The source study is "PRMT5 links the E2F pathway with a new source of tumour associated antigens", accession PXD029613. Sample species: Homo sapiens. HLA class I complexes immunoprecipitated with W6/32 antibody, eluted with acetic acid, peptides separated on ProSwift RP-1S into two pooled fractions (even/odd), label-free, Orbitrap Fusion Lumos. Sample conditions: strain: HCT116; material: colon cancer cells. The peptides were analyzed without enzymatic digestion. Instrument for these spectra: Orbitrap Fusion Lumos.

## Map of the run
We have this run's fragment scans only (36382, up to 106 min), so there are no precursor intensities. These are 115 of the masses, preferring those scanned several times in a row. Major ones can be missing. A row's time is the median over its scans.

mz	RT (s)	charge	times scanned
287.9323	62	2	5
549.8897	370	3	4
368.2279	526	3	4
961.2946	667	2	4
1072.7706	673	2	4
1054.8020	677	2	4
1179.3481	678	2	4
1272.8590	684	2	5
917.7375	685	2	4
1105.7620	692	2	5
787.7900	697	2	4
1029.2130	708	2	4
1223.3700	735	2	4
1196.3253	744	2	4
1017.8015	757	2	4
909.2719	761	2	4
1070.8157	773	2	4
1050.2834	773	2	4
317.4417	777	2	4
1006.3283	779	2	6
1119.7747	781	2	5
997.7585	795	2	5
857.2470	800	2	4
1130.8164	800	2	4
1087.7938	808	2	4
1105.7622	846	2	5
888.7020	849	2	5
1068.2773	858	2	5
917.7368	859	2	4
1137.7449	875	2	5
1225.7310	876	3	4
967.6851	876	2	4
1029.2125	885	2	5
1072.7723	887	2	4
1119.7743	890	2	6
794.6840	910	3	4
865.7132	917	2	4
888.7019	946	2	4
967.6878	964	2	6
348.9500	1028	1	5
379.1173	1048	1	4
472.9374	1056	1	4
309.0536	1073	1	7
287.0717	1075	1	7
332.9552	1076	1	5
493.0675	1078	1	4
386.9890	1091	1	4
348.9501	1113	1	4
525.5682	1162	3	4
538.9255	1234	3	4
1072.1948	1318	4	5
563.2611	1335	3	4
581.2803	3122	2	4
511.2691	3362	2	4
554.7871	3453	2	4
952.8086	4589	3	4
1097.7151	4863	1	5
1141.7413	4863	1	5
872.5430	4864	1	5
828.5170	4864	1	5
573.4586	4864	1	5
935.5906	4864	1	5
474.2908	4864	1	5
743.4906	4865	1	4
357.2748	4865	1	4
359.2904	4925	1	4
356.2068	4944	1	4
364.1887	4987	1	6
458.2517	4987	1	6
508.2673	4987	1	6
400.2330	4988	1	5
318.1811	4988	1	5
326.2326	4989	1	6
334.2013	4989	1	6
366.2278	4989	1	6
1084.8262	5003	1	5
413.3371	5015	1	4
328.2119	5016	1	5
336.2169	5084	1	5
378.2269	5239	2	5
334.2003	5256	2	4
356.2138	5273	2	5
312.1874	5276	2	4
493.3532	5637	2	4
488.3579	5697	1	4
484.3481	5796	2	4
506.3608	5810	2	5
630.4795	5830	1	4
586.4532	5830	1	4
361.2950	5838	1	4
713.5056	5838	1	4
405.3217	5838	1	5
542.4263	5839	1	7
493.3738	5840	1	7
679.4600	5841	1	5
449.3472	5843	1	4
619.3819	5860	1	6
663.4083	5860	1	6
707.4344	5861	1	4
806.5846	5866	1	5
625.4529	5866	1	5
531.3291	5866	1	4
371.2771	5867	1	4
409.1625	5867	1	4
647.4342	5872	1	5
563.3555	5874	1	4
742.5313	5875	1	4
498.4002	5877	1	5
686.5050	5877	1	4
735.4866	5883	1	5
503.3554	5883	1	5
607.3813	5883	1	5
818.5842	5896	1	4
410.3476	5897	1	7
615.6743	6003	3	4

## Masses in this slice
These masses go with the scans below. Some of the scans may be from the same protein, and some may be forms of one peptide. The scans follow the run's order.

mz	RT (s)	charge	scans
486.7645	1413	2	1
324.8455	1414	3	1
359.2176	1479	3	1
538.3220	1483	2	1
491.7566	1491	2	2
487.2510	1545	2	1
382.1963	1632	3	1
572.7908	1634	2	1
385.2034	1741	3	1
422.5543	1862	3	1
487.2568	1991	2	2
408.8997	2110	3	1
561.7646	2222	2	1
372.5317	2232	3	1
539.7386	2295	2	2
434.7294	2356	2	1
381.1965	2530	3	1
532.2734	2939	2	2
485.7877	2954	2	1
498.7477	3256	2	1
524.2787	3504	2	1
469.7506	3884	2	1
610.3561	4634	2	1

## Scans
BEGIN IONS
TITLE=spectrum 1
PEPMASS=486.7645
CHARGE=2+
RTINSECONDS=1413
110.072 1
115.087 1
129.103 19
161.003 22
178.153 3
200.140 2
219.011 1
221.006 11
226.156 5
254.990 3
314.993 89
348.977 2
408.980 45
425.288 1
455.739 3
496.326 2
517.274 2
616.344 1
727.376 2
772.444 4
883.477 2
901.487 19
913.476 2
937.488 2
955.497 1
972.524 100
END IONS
Putative peptide: AERVAAERA
Certainty: very likely
Assignments: 517.27 is y5 | 616.34 is y6 | 727.38 is b7 | 772.44 is y7 | 883.48 is b8 | 901.49 is y8 | 972.52 is precursor

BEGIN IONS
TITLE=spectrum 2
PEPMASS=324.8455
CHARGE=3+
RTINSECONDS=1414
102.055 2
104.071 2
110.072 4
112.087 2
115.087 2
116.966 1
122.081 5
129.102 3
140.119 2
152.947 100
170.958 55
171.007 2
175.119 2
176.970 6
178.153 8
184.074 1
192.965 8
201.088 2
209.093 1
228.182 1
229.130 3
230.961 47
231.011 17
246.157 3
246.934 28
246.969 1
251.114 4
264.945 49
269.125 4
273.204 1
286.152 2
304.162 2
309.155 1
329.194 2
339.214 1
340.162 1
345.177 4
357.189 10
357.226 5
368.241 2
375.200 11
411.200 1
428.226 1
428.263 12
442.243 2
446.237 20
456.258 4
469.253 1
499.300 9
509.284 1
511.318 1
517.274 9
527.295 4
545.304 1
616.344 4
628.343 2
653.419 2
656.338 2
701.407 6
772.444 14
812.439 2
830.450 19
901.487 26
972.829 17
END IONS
Same neutral mass as scan 1, in a different charge state and at about the same time. The peaks in common include scan 1's y5, y6, y7 and y8.
Putative peptide: AERVAAERA
Certainty: near certain
Assignments: 102.06 is imm(E) | 112.09 is imm(R-NH3) | 201.09 is b2 | 229.13 is y2-NH3 | 246.16 is y2 | 329.19 is a3 | 340.16 is b3-NH3 | 357.19 is b3 | 375.20 is y3 | 428.23 is y4-H2O | 428.26 is a4 | 442.24 is b8^2 | 446.24 is y4 | 456.26 is b4 | 499.30 is a5 | 509.28 is b5-H2O | 517.27 is y5 | 527.30 is b5 | 616.34 is y6 | 772.44 is y7 | 901.49 is y8

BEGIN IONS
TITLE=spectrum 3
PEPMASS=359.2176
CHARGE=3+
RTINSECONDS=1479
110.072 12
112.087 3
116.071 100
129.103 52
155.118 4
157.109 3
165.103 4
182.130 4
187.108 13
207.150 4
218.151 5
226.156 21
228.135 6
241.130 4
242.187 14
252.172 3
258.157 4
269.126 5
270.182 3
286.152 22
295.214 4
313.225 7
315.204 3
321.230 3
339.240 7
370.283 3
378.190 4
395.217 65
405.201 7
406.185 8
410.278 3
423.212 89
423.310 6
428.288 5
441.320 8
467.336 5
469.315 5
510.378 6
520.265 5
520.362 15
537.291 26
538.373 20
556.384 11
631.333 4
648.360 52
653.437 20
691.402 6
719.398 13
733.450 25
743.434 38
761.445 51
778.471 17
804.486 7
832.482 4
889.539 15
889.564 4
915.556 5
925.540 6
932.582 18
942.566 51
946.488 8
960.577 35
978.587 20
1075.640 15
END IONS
Putative peptide: REHPKLKAP
Certainty: near certain
Assignments: 110.07 is imm(H) | 112.09 is imm(R-NH3) | 116.07 is y1 | 187.11 is y2 | 226.16 is int(PK) | 242.19 is int(KL) | 258.16 is a2 | 269.13 is b2-NH3 | 270.18 is y5-NH3^2 | 286.15 is b2 | 313.23 is int(LKA) | 315.20 is y3 | 339.24 is int(PKL) | 370.28 is int(KLK) | 395.22 is a3 | 405.20 is b3-H2O | 406.19 is b3-NH3 | 410.28 is y4-H2O | 423.21 is b3 | 428.29 is y4 | 441.32 is int(KLKA) | 467.34 is int(PKLK) | 520.27 is b4 | 538.37 is int(PKLKA) | 556.38 is y5 | 631.33 is b5-NH3 | 648.36 is b5 | 653.44 is y6 | 733.45 is a6 | 743.43 is b6-H2O | 761.45 is b6 | 889.54 is b7 | 932.58 is a8 | 942.57 is b8-H2O | 960.58 is b8 | 1075.64 is precursor

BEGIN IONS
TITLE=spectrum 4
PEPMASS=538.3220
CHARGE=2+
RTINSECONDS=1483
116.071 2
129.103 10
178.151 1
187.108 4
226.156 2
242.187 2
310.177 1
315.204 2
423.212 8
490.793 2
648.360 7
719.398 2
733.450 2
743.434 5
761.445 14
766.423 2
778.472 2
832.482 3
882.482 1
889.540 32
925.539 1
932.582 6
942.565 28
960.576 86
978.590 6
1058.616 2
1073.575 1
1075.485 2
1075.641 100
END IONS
Same neutral mass as scan 3, at another charge and at about the same time. The peaks in common include scan 3's b3, b5, b6, b7, b8, y1, y2 and y3.
Putative peptide: REHPKLKAP
Certainty: near certain
Assignments: 116.07 is y1 | 187.11 is y2 | 226.16 is int(PK) | 242.19 is int(KL) | 315.20 is y3 | 423.21 is b3 | 648.36 is b5 | 733.45 is a6 | 743.43 is b6-H2O | 761.45 is b6 | 889.54 is b7 | 932.58 is a8 | 942.57 is b8-H2O | 960.58 is b8 | 1075.64 is precursor

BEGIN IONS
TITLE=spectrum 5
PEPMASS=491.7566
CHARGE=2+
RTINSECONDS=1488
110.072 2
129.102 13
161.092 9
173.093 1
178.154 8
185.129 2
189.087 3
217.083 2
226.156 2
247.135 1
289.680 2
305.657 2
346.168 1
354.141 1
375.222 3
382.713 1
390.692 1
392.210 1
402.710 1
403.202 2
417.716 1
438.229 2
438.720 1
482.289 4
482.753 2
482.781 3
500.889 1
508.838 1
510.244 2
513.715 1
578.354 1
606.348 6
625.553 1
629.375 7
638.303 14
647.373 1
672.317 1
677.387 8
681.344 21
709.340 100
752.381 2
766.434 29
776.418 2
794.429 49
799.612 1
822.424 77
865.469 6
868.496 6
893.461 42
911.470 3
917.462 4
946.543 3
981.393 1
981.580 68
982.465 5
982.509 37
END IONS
Putative peptide: SEHRQALAA
Certainty: near certain
Assignments: 110.07 is imm(H) | 161.09 is y2 | 185.13 is int(AL) | 189.09 is a2 | 217.08 is b2 | 346.17 is b6-H2O^2 | 354.14 is b3 | 402.71 is b7-H2O^2 | 403.20 is b7-NH3^2 | 438.23 is b8-H2O^2 | 438.72 is b8-NH3^2 | 482.75 is precursor-H2O^2 | 510.24 is b4 | 629.38 is y6 | 638.30 is b5 | 681.34 is a6 | 709.34 is b6 | 766.43 is y7 | 794.43 is a7 | 822.42 is b7 | 865.47 is a8 | 893.46 is b8 | 982.51 is precursor

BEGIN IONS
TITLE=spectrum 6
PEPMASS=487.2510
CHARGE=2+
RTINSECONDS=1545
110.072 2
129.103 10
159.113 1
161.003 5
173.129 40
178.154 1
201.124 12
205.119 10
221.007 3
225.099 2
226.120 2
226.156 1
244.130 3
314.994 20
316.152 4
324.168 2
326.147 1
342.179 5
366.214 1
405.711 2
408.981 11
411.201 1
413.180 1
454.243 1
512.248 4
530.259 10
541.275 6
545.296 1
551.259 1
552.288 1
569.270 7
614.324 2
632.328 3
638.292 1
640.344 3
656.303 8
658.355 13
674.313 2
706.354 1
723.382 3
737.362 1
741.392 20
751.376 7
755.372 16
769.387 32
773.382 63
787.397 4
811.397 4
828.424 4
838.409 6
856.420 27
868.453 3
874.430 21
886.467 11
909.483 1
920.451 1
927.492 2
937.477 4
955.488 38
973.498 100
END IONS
Putative peptide: SLDKTSHSV
Certainty: near certain
Assignments: 110.07 is imm(H) | 173.13 is a2 | 201.12 is b2 | 205.12 is y2 | 225.10 is int(SH) | 244.13 is int(DK) | 316.15 is b3 | 324.17 is y3-H2O | 326.15 is int(TSH) | 342.18 is y3 | 411.20 is y4-H2O | 413.18 is int(TSHS) | 454.24 is int(KTSH) | 512.25 is y5-H2O | 530.26 is y5 | 545.30 is b5 | 632.33 is b6 | 640.34 is y6-H2O | 658.36 is y6 | 741.39 is a7 | 751.38 is b7-H2O | 755.37 is y7-H2O | 769.39 is b7 | 773.38 is y7 | 828.42 is a8 | 838.41 is b8-H2O | 856.42 is b8 | 868.45 is y8-H2O | 886.47 is y8 | 973.50 is precursor

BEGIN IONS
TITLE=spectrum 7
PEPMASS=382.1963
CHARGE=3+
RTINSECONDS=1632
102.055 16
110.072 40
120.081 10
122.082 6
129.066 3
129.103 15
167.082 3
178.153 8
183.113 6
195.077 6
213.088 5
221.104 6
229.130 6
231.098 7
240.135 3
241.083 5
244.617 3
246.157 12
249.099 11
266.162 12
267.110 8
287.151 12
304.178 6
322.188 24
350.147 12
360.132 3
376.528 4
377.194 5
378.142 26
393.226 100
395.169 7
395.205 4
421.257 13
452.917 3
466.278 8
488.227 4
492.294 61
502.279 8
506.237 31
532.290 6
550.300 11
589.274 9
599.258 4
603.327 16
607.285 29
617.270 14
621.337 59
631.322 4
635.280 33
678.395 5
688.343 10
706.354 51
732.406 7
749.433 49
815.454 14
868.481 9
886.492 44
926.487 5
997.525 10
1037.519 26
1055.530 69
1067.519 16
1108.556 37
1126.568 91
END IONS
Putative peptide: EEHKEVFRA
Certainty: near certain
Assignments: 102.06 is a1 | 110.07 is imm(H) | 120.08 is imm(F) | 229.13 is y2-NH3 | 231.10 is a2 | 241.08 is b2-H2O | 246.16 is y2 | 249.10 is int(EH-H2O) | 266.16 is int(HK) | 267.11 is int(EH) | 304.18 is int(FR) | 377.19 is int(EHK-H2O) | 378.14 is b3-H2O | 393.23 is y3 | 395.21 is int(EHK) | 492.29 is y4 | 506.24 is b4-H2O | 532.29 is int(EVFR) | 603.33 is y5-H2O | 621.34 is y5 | 635.28 is b5-H2O | 732.41 is y6-NH3 | 749.43 is y6 | 868.48 is y7-H2O | 886.49 is y7 | 997.53 is y8-H2O | 1037.52 is b8-H2O | 1055.53 is b8

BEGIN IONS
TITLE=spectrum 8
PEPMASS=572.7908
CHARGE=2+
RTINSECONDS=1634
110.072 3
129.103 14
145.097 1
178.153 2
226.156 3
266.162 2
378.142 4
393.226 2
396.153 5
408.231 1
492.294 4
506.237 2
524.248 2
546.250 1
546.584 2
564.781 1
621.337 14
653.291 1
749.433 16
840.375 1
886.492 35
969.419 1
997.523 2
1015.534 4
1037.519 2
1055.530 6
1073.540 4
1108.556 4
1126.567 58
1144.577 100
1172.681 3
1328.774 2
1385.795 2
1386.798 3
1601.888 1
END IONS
Same neutral mass as scan 7, at another charge and at about the same time. Shared peaks include that scan's b8, y3, y4, y5, y6 and y7.
Putative peptide: EEHKEVFRA
Certainty: near certain
Assignments: 110.07 is imm(H) | 378.14 is b3-H2O | 393.23 is y3 | 396.15 is b3 | 492.29 is y4 | 506.24 is b4-H2O | 524.25 is b4 | 621.34 is y5 | 653.29 is b5 | 749.43 is y6 | 886.49 is y7 | 997.52 is y8-H2O | 1015.53 is y8 | 1037.52 is b8-H2O | 1055.53 is b8 | 1144.58 is precursor

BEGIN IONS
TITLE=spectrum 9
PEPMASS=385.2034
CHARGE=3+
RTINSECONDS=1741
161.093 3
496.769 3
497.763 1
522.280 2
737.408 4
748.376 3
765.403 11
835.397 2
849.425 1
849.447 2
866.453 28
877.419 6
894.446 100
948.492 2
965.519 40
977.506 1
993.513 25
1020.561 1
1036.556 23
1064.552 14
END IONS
Putative peptide: RERPPEEVAA
Certainty: very likely
Assignments: 161.09 is y2 | 522.28 is b4-NH3 | 737.41 is a6 | 748.38 is b6-NH3 | 765.40 is b6 | 866.45 is a7 | 877.42 is b7-NH3 | 894.45 is b7 | 965.52 is a8 | 993.51 is b8 | 1036.56 is a9 | 1064.55 is b9

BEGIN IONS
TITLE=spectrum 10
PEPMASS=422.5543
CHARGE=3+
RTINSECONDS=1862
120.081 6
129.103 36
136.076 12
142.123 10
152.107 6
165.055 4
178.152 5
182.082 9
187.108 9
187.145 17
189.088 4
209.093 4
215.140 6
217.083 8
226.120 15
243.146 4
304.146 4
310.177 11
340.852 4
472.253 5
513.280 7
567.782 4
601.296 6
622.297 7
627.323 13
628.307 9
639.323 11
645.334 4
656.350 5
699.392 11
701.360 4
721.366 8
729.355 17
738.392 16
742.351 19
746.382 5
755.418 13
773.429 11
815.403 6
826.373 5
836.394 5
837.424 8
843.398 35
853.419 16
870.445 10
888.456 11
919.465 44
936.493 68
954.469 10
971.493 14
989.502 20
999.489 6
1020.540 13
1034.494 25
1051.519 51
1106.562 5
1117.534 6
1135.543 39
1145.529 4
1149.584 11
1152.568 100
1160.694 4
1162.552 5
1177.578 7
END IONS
Putative peptide: LTDVREQNKY
Certainty: near certain
Assignments: 136.08 is imm(Y) | 182.08 is y1 | 187.15 is a2 | 189.09 is int(TD-CO) | 215.14 is b2 | 217.08 is int(TD) | 243.15 is int(NK) | 310.18 is y2 | 472.25 is int(TDVR) | 513.28 is int(VREQ) | 567.78 is y9-H2O^2 | 837.42 is y6 | 919.47 is y7-NH3 | 936.49 is y7 | 1034.49 is y8-NH3 | 1051.52 is y8 | 1135.54 is y9-NH3 | 1152.57 is y9

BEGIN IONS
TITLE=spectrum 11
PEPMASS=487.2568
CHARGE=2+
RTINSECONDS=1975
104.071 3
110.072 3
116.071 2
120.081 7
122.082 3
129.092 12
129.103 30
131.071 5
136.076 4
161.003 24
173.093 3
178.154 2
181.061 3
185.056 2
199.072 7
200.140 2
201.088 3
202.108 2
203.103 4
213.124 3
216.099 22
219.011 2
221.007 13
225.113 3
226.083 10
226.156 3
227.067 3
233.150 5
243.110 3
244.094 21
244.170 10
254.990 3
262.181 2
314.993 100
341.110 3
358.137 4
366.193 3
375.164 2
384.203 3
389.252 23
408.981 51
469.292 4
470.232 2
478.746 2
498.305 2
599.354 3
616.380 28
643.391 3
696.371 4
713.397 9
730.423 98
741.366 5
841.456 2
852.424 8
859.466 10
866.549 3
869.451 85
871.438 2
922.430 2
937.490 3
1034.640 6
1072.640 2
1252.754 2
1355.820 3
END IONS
Putative peptide: NENQVRTL
Certainty: near certain
Assignments: 216.10 is a2 | 226.08 is b2-H2O | 227.07 is b2-NH3 | 233.15 is y2 | 244.09 is b2 | 341.11 is b3-NH3 | 358.14 is b3 | 389.25 is y3 | 478.75 is precursor-NH3^2 | 599.35 is y5-NH3 | 616.38 is y5 | 713.40 is y6-NH3 | 730.42 is y6 | 741.37 is b6 | 841.46 is y7-H2O | 859.47 is y7

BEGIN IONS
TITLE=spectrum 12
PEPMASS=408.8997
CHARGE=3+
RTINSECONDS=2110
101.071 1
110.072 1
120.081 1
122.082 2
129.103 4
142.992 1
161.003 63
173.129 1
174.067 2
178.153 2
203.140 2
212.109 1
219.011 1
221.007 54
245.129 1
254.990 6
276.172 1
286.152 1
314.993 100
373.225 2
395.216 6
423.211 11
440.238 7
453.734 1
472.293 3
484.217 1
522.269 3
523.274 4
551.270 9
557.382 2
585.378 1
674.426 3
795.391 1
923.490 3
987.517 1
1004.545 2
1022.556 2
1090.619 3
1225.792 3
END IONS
Putative peptide: REHQPFKVLA
Certainty: very likely
Assignments: 101.07 is imm(Q) | 110.07 is imm(H) | 120.08 is imm(F) | 203.14 is y2 | 212.11 is b3^2 | 286.15 is b2 | 395.22 is a3 | 423.21 is b3 | 453.73 is b7-NH3^2 | 523.27 is a4 | 551.27 is b4 | 674.43 is y6 | 795.39 is b6 | 923.49 is b7 | 1004.55 is b8-H2O | 1022.56 is b8

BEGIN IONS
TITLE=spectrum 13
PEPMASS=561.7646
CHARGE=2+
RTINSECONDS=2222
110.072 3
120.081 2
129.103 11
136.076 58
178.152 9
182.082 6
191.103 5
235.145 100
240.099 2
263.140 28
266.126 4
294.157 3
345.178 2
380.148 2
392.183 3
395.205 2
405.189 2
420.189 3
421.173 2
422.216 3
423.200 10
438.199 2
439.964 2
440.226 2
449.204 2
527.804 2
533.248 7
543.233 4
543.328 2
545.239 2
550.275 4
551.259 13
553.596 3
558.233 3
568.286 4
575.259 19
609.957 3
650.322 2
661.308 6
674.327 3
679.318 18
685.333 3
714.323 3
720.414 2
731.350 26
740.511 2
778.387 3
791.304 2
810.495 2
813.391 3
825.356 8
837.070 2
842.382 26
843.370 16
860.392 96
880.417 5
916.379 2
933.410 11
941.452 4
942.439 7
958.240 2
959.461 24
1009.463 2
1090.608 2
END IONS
Putative peptide: YVEGVHQQY
Certainty: near certain
Assignments: 110.07 is imm(H) | 136.08 is imm(Y) | 182.08 is y1 | 235.15 is a2 | 263.14 is b2 | 266.13 is int(HQ) | 294.16 is int(GVH) | 392.18 is b3 | 420.19 is y3-H2O | 421.17 is y3-NH3 | 422.22 is int(GVHQ) | 423.20 is int(EGVH) | 438.20 is y3 | 449.20 is b4 | 558.23 is y4-NH3 | 575.26 is y4 | 674.33 is y5 | 685.33 is b6 | 714.32 is y6-NH3 | 731.35 is y6 | 813.39 is b7 | 842.38 is y7-H2O | 843.37 is y7-NH3 | 860.39 is y7 | 941.45 is b8 | 942.44 is y8-NH3 | 959.46 is y8

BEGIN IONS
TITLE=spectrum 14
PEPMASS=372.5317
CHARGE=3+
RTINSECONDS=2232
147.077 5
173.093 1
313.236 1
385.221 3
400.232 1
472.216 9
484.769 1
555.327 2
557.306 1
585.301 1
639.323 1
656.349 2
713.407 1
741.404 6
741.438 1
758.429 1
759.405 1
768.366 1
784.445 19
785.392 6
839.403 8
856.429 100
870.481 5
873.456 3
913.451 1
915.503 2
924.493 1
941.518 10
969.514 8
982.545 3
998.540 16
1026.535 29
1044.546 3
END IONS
Putative peptide: AERDLRDIGA
Certainty: near certain
Assignments: 147.08 is y2 | 173.09 is a2 | 385.22 is int(RDL) | 472.22 is b4 | 557.31 is a5 | 585.30 is b5 | 713.41 is a6 | 741.40 is b6 | 759.41 is y7 | 839.40 is b7-NH3 | 856.43 is b7 | 915.50 is y8 | 941.52 is a8 | 969.51 is b8 | 998.54 is a9 | 1026.54 is b9 | 1044.55 is y9

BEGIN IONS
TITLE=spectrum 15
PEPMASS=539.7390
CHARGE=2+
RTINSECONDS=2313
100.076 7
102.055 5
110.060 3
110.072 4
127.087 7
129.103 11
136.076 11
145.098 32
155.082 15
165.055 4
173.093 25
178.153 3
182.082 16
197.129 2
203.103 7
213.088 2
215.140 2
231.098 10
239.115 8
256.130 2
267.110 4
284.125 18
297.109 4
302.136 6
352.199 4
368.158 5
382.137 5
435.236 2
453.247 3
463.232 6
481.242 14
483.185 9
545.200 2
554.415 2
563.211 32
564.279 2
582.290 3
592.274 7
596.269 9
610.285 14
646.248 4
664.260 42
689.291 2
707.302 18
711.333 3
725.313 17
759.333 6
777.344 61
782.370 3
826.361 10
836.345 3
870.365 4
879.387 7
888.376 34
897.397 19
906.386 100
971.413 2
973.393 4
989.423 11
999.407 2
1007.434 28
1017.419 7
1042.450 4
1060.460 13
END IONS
Putative peptide: ATELTHEDY
Certainty: near certain
Assignments: 102.06 is imm(E) | 110.07 is imm(H) | 136.08 is imm(Y) | 145.10 is a2 | 155.08 is b2-H2O | 173.09 is b2 | 182.08 is y1 | 197.13 is int(LT-H2O) | 203.10 is int(TE-CO) | 213.09 is int(TE-H2O) | 215.14 is int(LT) | 231.10 is int(TE) | 239.12 is int(TH) | 267.11 is int(HE) | 284.13 is b3-H2O | 297.11 is y2 | 302.14 is b3 | 352.20 is int(LTH) | 368.16 is int(THE) | 382.14 is int(HED) | 481.24 is int(ELTH) | 483.19 is int(THED) | 545.20 is y4-H2O | 563.21 is y4 | 646.25 is y5-H2O | 664.26 is y5 | 759.33 is y6-H2O | 777.34 is y6 | 782.37 is b7 | 879.39 is b8-H2O | 888.38 is y7-H2O | 897.40 is b8 | 906.39 is y7 | 989.42 is y8-H2O | 1007.43 is y8

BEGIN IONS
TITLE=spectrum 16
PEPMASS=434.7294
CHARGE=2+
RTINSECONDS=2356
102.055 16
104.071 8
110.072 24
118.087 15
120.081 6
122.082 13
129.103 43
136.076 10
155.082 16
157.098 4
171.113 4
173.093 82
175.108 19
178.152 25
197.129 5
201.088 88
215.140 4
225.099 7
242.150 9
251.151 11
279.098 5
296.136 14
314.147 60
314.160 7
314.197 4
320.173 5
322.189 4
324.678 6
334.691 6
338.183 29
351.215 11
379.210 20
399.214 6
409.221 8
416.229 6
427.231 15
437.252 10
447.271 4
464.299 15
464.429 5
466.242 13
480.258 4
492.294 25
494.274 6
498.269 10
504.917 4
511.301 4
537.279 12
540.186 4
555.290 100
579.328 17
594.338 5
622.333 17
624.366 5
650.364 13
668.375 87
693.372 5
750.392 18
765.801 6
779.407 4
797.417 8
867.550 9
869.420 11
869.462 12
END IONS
Putative peptide: AELGALHSA
Certainty: near certain
Assignments: 102.06 is imm(E) | 110.07 is imm(H) | 171.11 is int(LG) | 173.09 is a2 | 201.09 is b2 | 225.10 is int(HS) | 242.15 is int(LGA) | 251.15 is int(LH) | 296.14 is y3-H2O | 314.15 is y3 | 320.17 is int(LHS-H2O) | 322.19 is int(ALH) | 334.69 is y7^2 | 338.18 is int(LHS) | 379.21 is int(GALH) | 399.21 is y8^2 | 409.22 is y4-H2O | 427.23 is y4 | 480.26 is y5-H2O | 498.27 is y5 | 537.28 is y6-H2O | 555.29 is y6 | 650.36 is y7-H2O | 668.38 is y7 | 779.41 is b8 | 797.42 is y8

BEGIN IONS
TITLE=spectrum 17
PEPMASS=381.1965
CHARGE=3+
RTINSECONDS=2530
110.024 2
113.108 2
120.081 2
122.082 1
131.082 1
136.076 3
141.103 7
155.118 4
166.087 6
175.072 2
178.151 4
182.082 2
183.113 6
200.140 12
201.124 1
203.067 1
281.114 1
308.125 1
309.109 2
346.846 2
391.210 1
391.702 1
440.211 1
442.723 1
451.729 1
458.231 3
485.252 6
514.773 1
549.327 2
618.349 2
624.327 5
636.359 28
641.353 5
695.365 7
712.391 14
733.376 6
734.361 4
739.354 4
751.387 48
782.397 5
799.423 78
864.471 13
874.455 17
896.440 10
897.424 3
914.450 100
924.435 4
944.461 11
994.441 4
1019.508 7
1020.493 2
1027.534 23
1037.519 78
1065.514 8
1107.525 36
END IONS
Putative peptide: NLDSARFRY
Certainty: near certain
Assignments: 120.08 is imm(F) | 136.08 is imm(Y) | 175.07 is int(DS-CO) | 182.08 is y1 | 200.14 is a2 | 203.07 is int(DS) | 391.21 is y6-H2O^2 | 391.70 is y6-NH3^2 | 485.25 is y3 | 624.33 is y4-NH3 | 641.35 is y4 | 695.37 is y5-NH3 | 712.39 is y5 | 782.40 is y6-NH3 | 799.42 is y6 | 896.44 is y7-H2O | 897.42 is y7-NH3 | 914.45 is y7 | 1027.53 is y8

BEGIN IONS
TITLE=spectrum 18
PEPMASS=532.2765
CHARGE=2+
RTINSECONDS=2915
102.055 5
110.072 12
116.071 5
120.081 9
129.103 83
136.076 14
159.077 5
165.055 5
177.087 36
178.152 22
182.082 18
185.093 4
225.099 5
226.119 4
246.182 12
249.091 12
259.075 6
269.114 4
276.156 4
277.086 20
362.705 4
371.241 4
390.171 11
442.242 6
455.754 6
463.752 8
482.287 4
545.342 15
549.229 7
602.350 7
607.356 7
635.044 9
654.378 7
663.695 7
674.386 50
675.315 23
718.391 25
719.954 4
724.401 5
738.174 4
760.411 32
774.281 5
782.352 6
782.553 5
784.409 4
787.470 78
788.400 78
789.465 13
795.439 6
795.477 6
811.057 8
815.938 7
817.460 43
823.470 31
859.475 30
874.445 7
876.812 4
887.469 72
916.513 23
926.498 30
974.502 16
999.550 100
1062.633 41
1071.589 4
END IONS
Putative peptide: M(+15.99)ELERIVSA
Certainty: near certain
Assignments: 102.06 is imm(E) | 159.08 is y2-H2O | 177.09 is y2 | 249.09 is a2 | 259.08 is b2-H2O | 276.16 is y3 | 277.09 is b2 | 390.17 is b3 | 545.34 is y5 | 674.39 is y6 | 675.32 is b5 | 724.40 is b6-CH4SO | 787.47 is y7 | 788.40 is b6 | 823.47 is b7-CH4SO | 859.48 is a7 | 887.47 is b7 | 916.51 is y8 | 974.50 is b8

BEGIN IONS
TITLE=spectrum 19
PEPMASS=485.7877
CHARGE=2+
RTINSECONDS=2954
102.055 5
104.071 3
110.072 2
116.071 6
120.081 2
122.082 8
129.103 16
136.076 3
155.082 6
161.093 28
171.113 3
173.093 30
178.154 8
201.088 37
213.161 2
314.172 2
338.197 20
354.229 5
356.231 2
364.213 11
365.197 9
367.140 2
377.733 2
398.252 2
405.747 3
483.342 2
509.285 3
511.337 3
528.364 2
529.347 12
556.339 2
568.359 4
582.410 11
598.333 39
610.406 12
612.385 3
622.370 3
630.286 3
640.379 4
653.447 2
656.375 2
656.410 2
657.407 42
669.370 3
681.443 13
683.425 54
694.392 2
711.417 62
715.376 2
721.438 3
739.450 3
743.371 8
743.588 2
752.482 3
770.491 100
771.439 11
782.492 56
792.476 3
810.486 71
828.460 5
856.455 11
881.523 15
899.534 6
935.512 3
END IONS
Putative peptide: AELQRLVAA
Certainty: near certain
Assignments: 102.06 is imm(E) | 161.09 is y2 | 171.11 is int(VA) | 173.09 is a2 | 201.09 is b2 | 213.16 is int(LV) | 314.17 is b3 | 398.25 is int(LQR) | 405.75 is b7^2 | 511.34 is int(LQRL) | 529.35 is y5 | 598.33 is b5 | 640.38 is y6-NH3 | 657.41 is y6 | 683.43 is a6 | 694.39 is b6-NH3 | 711.42 is b6 | 770.49 is y7 | 782.49 is a7 | 792.48 is b7-H2O | 810.49 is b7 | 881.52 is b8 | 899.53 is y8

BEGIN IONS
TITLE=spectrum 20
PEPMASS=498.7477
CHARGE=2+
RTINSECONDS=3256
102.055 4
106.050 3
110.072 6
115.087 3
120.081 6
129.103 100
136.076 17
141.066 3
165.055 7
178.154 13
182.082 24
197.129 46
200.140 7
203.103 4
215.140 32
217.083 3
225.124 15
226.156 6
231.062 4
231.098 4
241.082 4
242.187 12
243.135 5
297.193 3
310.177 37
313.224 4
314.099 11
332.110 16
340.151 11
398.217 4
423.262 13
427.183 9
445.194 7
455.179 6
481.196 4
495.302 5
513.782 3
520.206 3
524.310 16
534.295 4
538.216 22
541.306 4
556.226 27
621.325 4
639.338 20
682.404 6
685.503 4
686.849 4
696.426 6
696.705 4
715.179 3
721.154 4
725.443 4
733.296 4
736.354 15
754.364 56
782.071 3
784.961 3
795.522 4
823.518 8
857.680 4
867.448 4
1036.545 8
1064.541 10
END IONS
Putative peptide: ELDDTLKY
Certainty: near certain
Assignments: 102.06 is a1 | 136.08 is imm(Y) | 182.08 is y1 | 215.14 is a2 | 217.08 is int(DT) | 225.12 is b2-H2O | 231.06 is int(DD) | 242.19 is int(LK) | 243.14 is b2 | 310.18 is y2 | 314.10 is int(DDT-H2O) | 332.11 is int(DDT) | 340.15 is b3-H2O | 423.26 is y3 | 445.19 is int(LDDT) | 455.18 is b4-H2O | 524.31 is y4 | 556.23 is b5-H2O | 621.33 is y5-H2O | 639.34 is y5 | 736.35 is y6-H2O | 754.36 is y6 | 867.45 is y7

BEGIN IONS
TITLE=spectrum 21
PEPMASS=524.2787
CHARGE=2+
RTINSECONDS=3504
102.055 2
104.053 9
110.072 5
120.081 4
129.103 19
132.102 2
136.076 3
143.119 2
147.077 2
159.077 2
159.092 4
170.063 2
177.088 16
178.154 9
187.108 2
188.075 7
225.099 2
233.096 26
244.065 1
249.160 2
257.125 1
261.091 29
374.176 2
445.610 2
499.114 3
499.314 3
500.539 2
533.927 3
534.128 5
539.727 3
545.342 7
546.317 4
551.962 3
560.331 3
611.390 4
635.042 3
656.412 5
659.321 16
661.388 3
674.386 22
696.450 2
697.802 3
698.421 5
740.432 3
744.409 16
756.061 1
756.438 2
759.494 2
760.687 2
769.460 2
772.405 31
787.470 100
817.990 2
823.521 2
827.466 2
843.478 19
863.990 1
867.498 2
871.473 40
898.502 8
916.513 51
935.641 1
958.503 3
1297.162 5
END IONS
Compared with scan 18, the neutral mass is about 16.00 Da lighter. The peaks in common include scan 18's y2, y5, y6, y7 and y8. Moved by the same mass: scan 18's b2 to 261.09, b3 to 374.18, b5 to 659.32, b6 to 772.41, b7 to 871.47.
Putative peptide: MELERIVSA
Certainty: near certain
Assignments: 102.06 is imm(E) | 104.05 is imm(M) | 159.08 is y2-H2O | 177.09 is y2 | 187.11 is int(VS) | 233.10 is a2 | 261.09 is b2 | 374.18 is b3 | 545.34 is y5 | 659.32 is b5 | 674.39 is y6 | 744.41 is a6 | 769.46 is y7-H2O | 772.41 is b6 | 787.47 is y7 | 843.48 is a7 | 871.47 is b7 | 898.50 is y8-H2O | 916.51 is y8 | 958.50 is b8

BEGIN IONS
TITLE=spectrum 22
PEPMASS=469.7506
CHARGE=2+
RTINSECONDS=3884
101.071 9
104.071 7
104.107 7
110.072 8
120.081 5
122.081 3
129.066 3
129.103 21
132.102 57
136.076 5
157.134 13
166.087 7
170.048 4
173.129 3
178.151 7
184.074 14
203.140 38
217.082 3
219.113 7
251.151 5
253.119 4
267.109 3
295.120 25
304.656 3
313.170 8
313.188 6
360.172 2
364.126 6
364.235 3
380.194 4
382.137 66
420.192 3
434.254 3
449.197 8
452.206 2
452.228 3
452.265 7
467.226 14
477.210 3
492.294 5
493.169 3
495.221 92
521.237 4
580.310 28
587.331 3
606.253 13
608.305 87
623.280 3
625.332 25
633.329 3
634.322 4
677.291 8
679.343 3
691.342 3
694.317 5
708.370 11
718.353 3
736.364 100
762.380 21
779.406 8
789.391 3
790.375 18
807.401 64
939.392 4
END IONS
Putative peptide: DEHLLQAI
Certainty: near certain
Assignments: 101.07 is imm(Q) | 110.07 is imm(H) | 132.10 is y1 | 203.14 is y2 | 217.08 is a2 | 251.15 is int(HL) | 267.11 is int(EH) | 304.66 is b5^2 | 313.19 is y3-H2O | 360.17 is b6-NH3^2 | 364.13 is b3-H2O | 364.24 is int(HLL) | 380.19 is int(EHL) | 382.14 is b3 | 467.23 is a4 | 477.21 is b4-H2O | 492.29 is int(HLLQ) | 495.22 is b4 | 580.31 is a5 | 608.31 is b5 | 708.37 is a6 | 718.35 is b6-H2O | 736.36 is b6 | 779.41 is a7 | 789.39 is b7-H2O | 790.38 is b7-NH3 | 807.40 is b7

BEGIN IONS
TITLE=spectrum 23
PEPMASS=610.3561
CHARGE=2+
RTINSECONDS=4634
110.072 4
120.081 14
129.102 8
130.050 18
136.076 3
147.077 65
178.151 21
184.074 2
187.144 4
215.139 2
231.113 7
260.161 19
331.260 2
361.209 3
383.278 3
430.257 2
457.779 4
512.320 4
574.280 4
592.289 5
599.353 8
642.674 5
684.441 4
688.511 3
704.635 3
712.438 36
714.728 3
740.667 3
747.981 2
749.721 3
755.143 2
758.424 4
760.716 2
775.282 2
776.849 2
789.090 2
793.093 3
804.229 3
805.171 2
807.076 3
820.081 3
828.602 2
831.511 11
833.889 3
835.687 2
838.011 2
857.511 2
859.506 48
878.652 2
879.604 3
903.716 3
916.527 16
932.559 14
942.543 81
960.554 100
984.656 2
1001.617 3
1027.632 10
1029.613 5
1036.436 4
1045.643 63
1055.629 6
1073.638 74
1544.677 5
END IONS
Putative peptide: RLIESLFTIQ
Certainty: near certain
Assignments: 120.08 is imm(F) | 130.05 is y1-NH3 | 147.08 is y1 | 187.14 is int(TI-CO) | 215.14 is int(TI) | 260.16 is y2 | 361.21 is y3 | 383.28 is b3 | 430.26 is b7^2 | 512.32 is b4 | 599.35 is b5 | 684.44 is a6 | 712.44 is b6 | 831.51 is a7 | 859.51 is b7 | 932.56 is a8 | 942.54 is b8-H2O | 960.55 is b8 | 1045.64 is a9 | 1055.63 is b9-H2O | 1073.64 is b9

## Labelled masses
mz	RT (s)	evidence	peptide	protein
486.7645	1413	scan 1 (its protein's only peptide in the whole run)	AERVAAERA	DHX36 (rests on one peptide)
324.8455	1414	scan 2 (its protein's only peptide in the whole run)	AERVAAERA	DHX36 (rests on one peptide)
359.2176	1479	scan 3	REHPKLKAP	MALT1
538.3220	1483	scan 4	REHPKLKAP	MALT1
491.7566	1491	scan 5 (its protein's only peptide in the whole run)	SEHRQALAA	OTUD1 (rests on one peptide)
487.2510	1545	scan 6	SLDKTSHSV	GTF3C1
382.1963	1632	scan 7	EEHKEVFRA	REV1
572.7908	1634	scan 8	EEHKEVFRA	REV1
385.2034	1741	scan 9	RERPPEEVAA	IMMT
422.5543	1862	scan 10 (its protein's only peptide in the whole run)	LTDVREQNKY	ATAD5 (rests on one peptide)
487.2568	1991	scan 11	NENQVRTL	PPP2CB
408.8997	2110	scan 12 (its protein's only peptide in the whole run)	REHQPFKVLA	RLIG1 (rests on one peptide)
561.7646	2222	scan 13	YVEGVHQQY	VMP1
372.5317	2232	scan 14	AERDLRDIGA	SBNO1
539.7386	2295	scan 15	ATELTHEDY	PSMC3
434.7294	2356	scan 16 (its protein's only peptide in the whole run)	AELGALHSA	IFNGR2 (rests on one peptide)
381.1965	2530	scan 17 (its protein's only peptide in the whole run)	NLDSARFRY	LDHA (or a close relative) (rests on one peptide)
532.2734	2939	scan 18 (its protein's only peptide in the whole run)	M(+15.99)ELERIVSA	CUEDC2 (rests on one peptide)
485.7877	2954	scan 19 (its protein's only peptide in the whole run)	AELQRLVAA	TIMM8B (rests on one peptide)
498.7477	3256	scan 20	ELDDTLKY	PPP2CB (or a close relative)
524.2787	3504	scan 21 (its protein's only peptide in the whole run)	MELERIVSA	CUEDC2 (rests on one peptide)
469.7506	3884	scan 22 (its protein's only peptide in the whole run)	DEHLLQAI	MTMR6 (rests on one peptide)
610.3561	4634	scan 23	RLIESLFTIQ	GTF3C1

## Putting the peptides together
- Scans 6 and 23: 2 peptides of General transcription factor 3C polypeptide 1 (GTF3C1, Q12789). These scans cover residues 629-638 and 1308-1316 of its 2109 residues.
- Scans 11 and 20: 2 peptides of Serine/threonine-protein phosphatase 2A catalytic subunit beta isoform (PPP2CB, P62714). These scans cover residues 24-31 and 277-284 of its 309 residues. 1 of the peptides could also come from a close relative.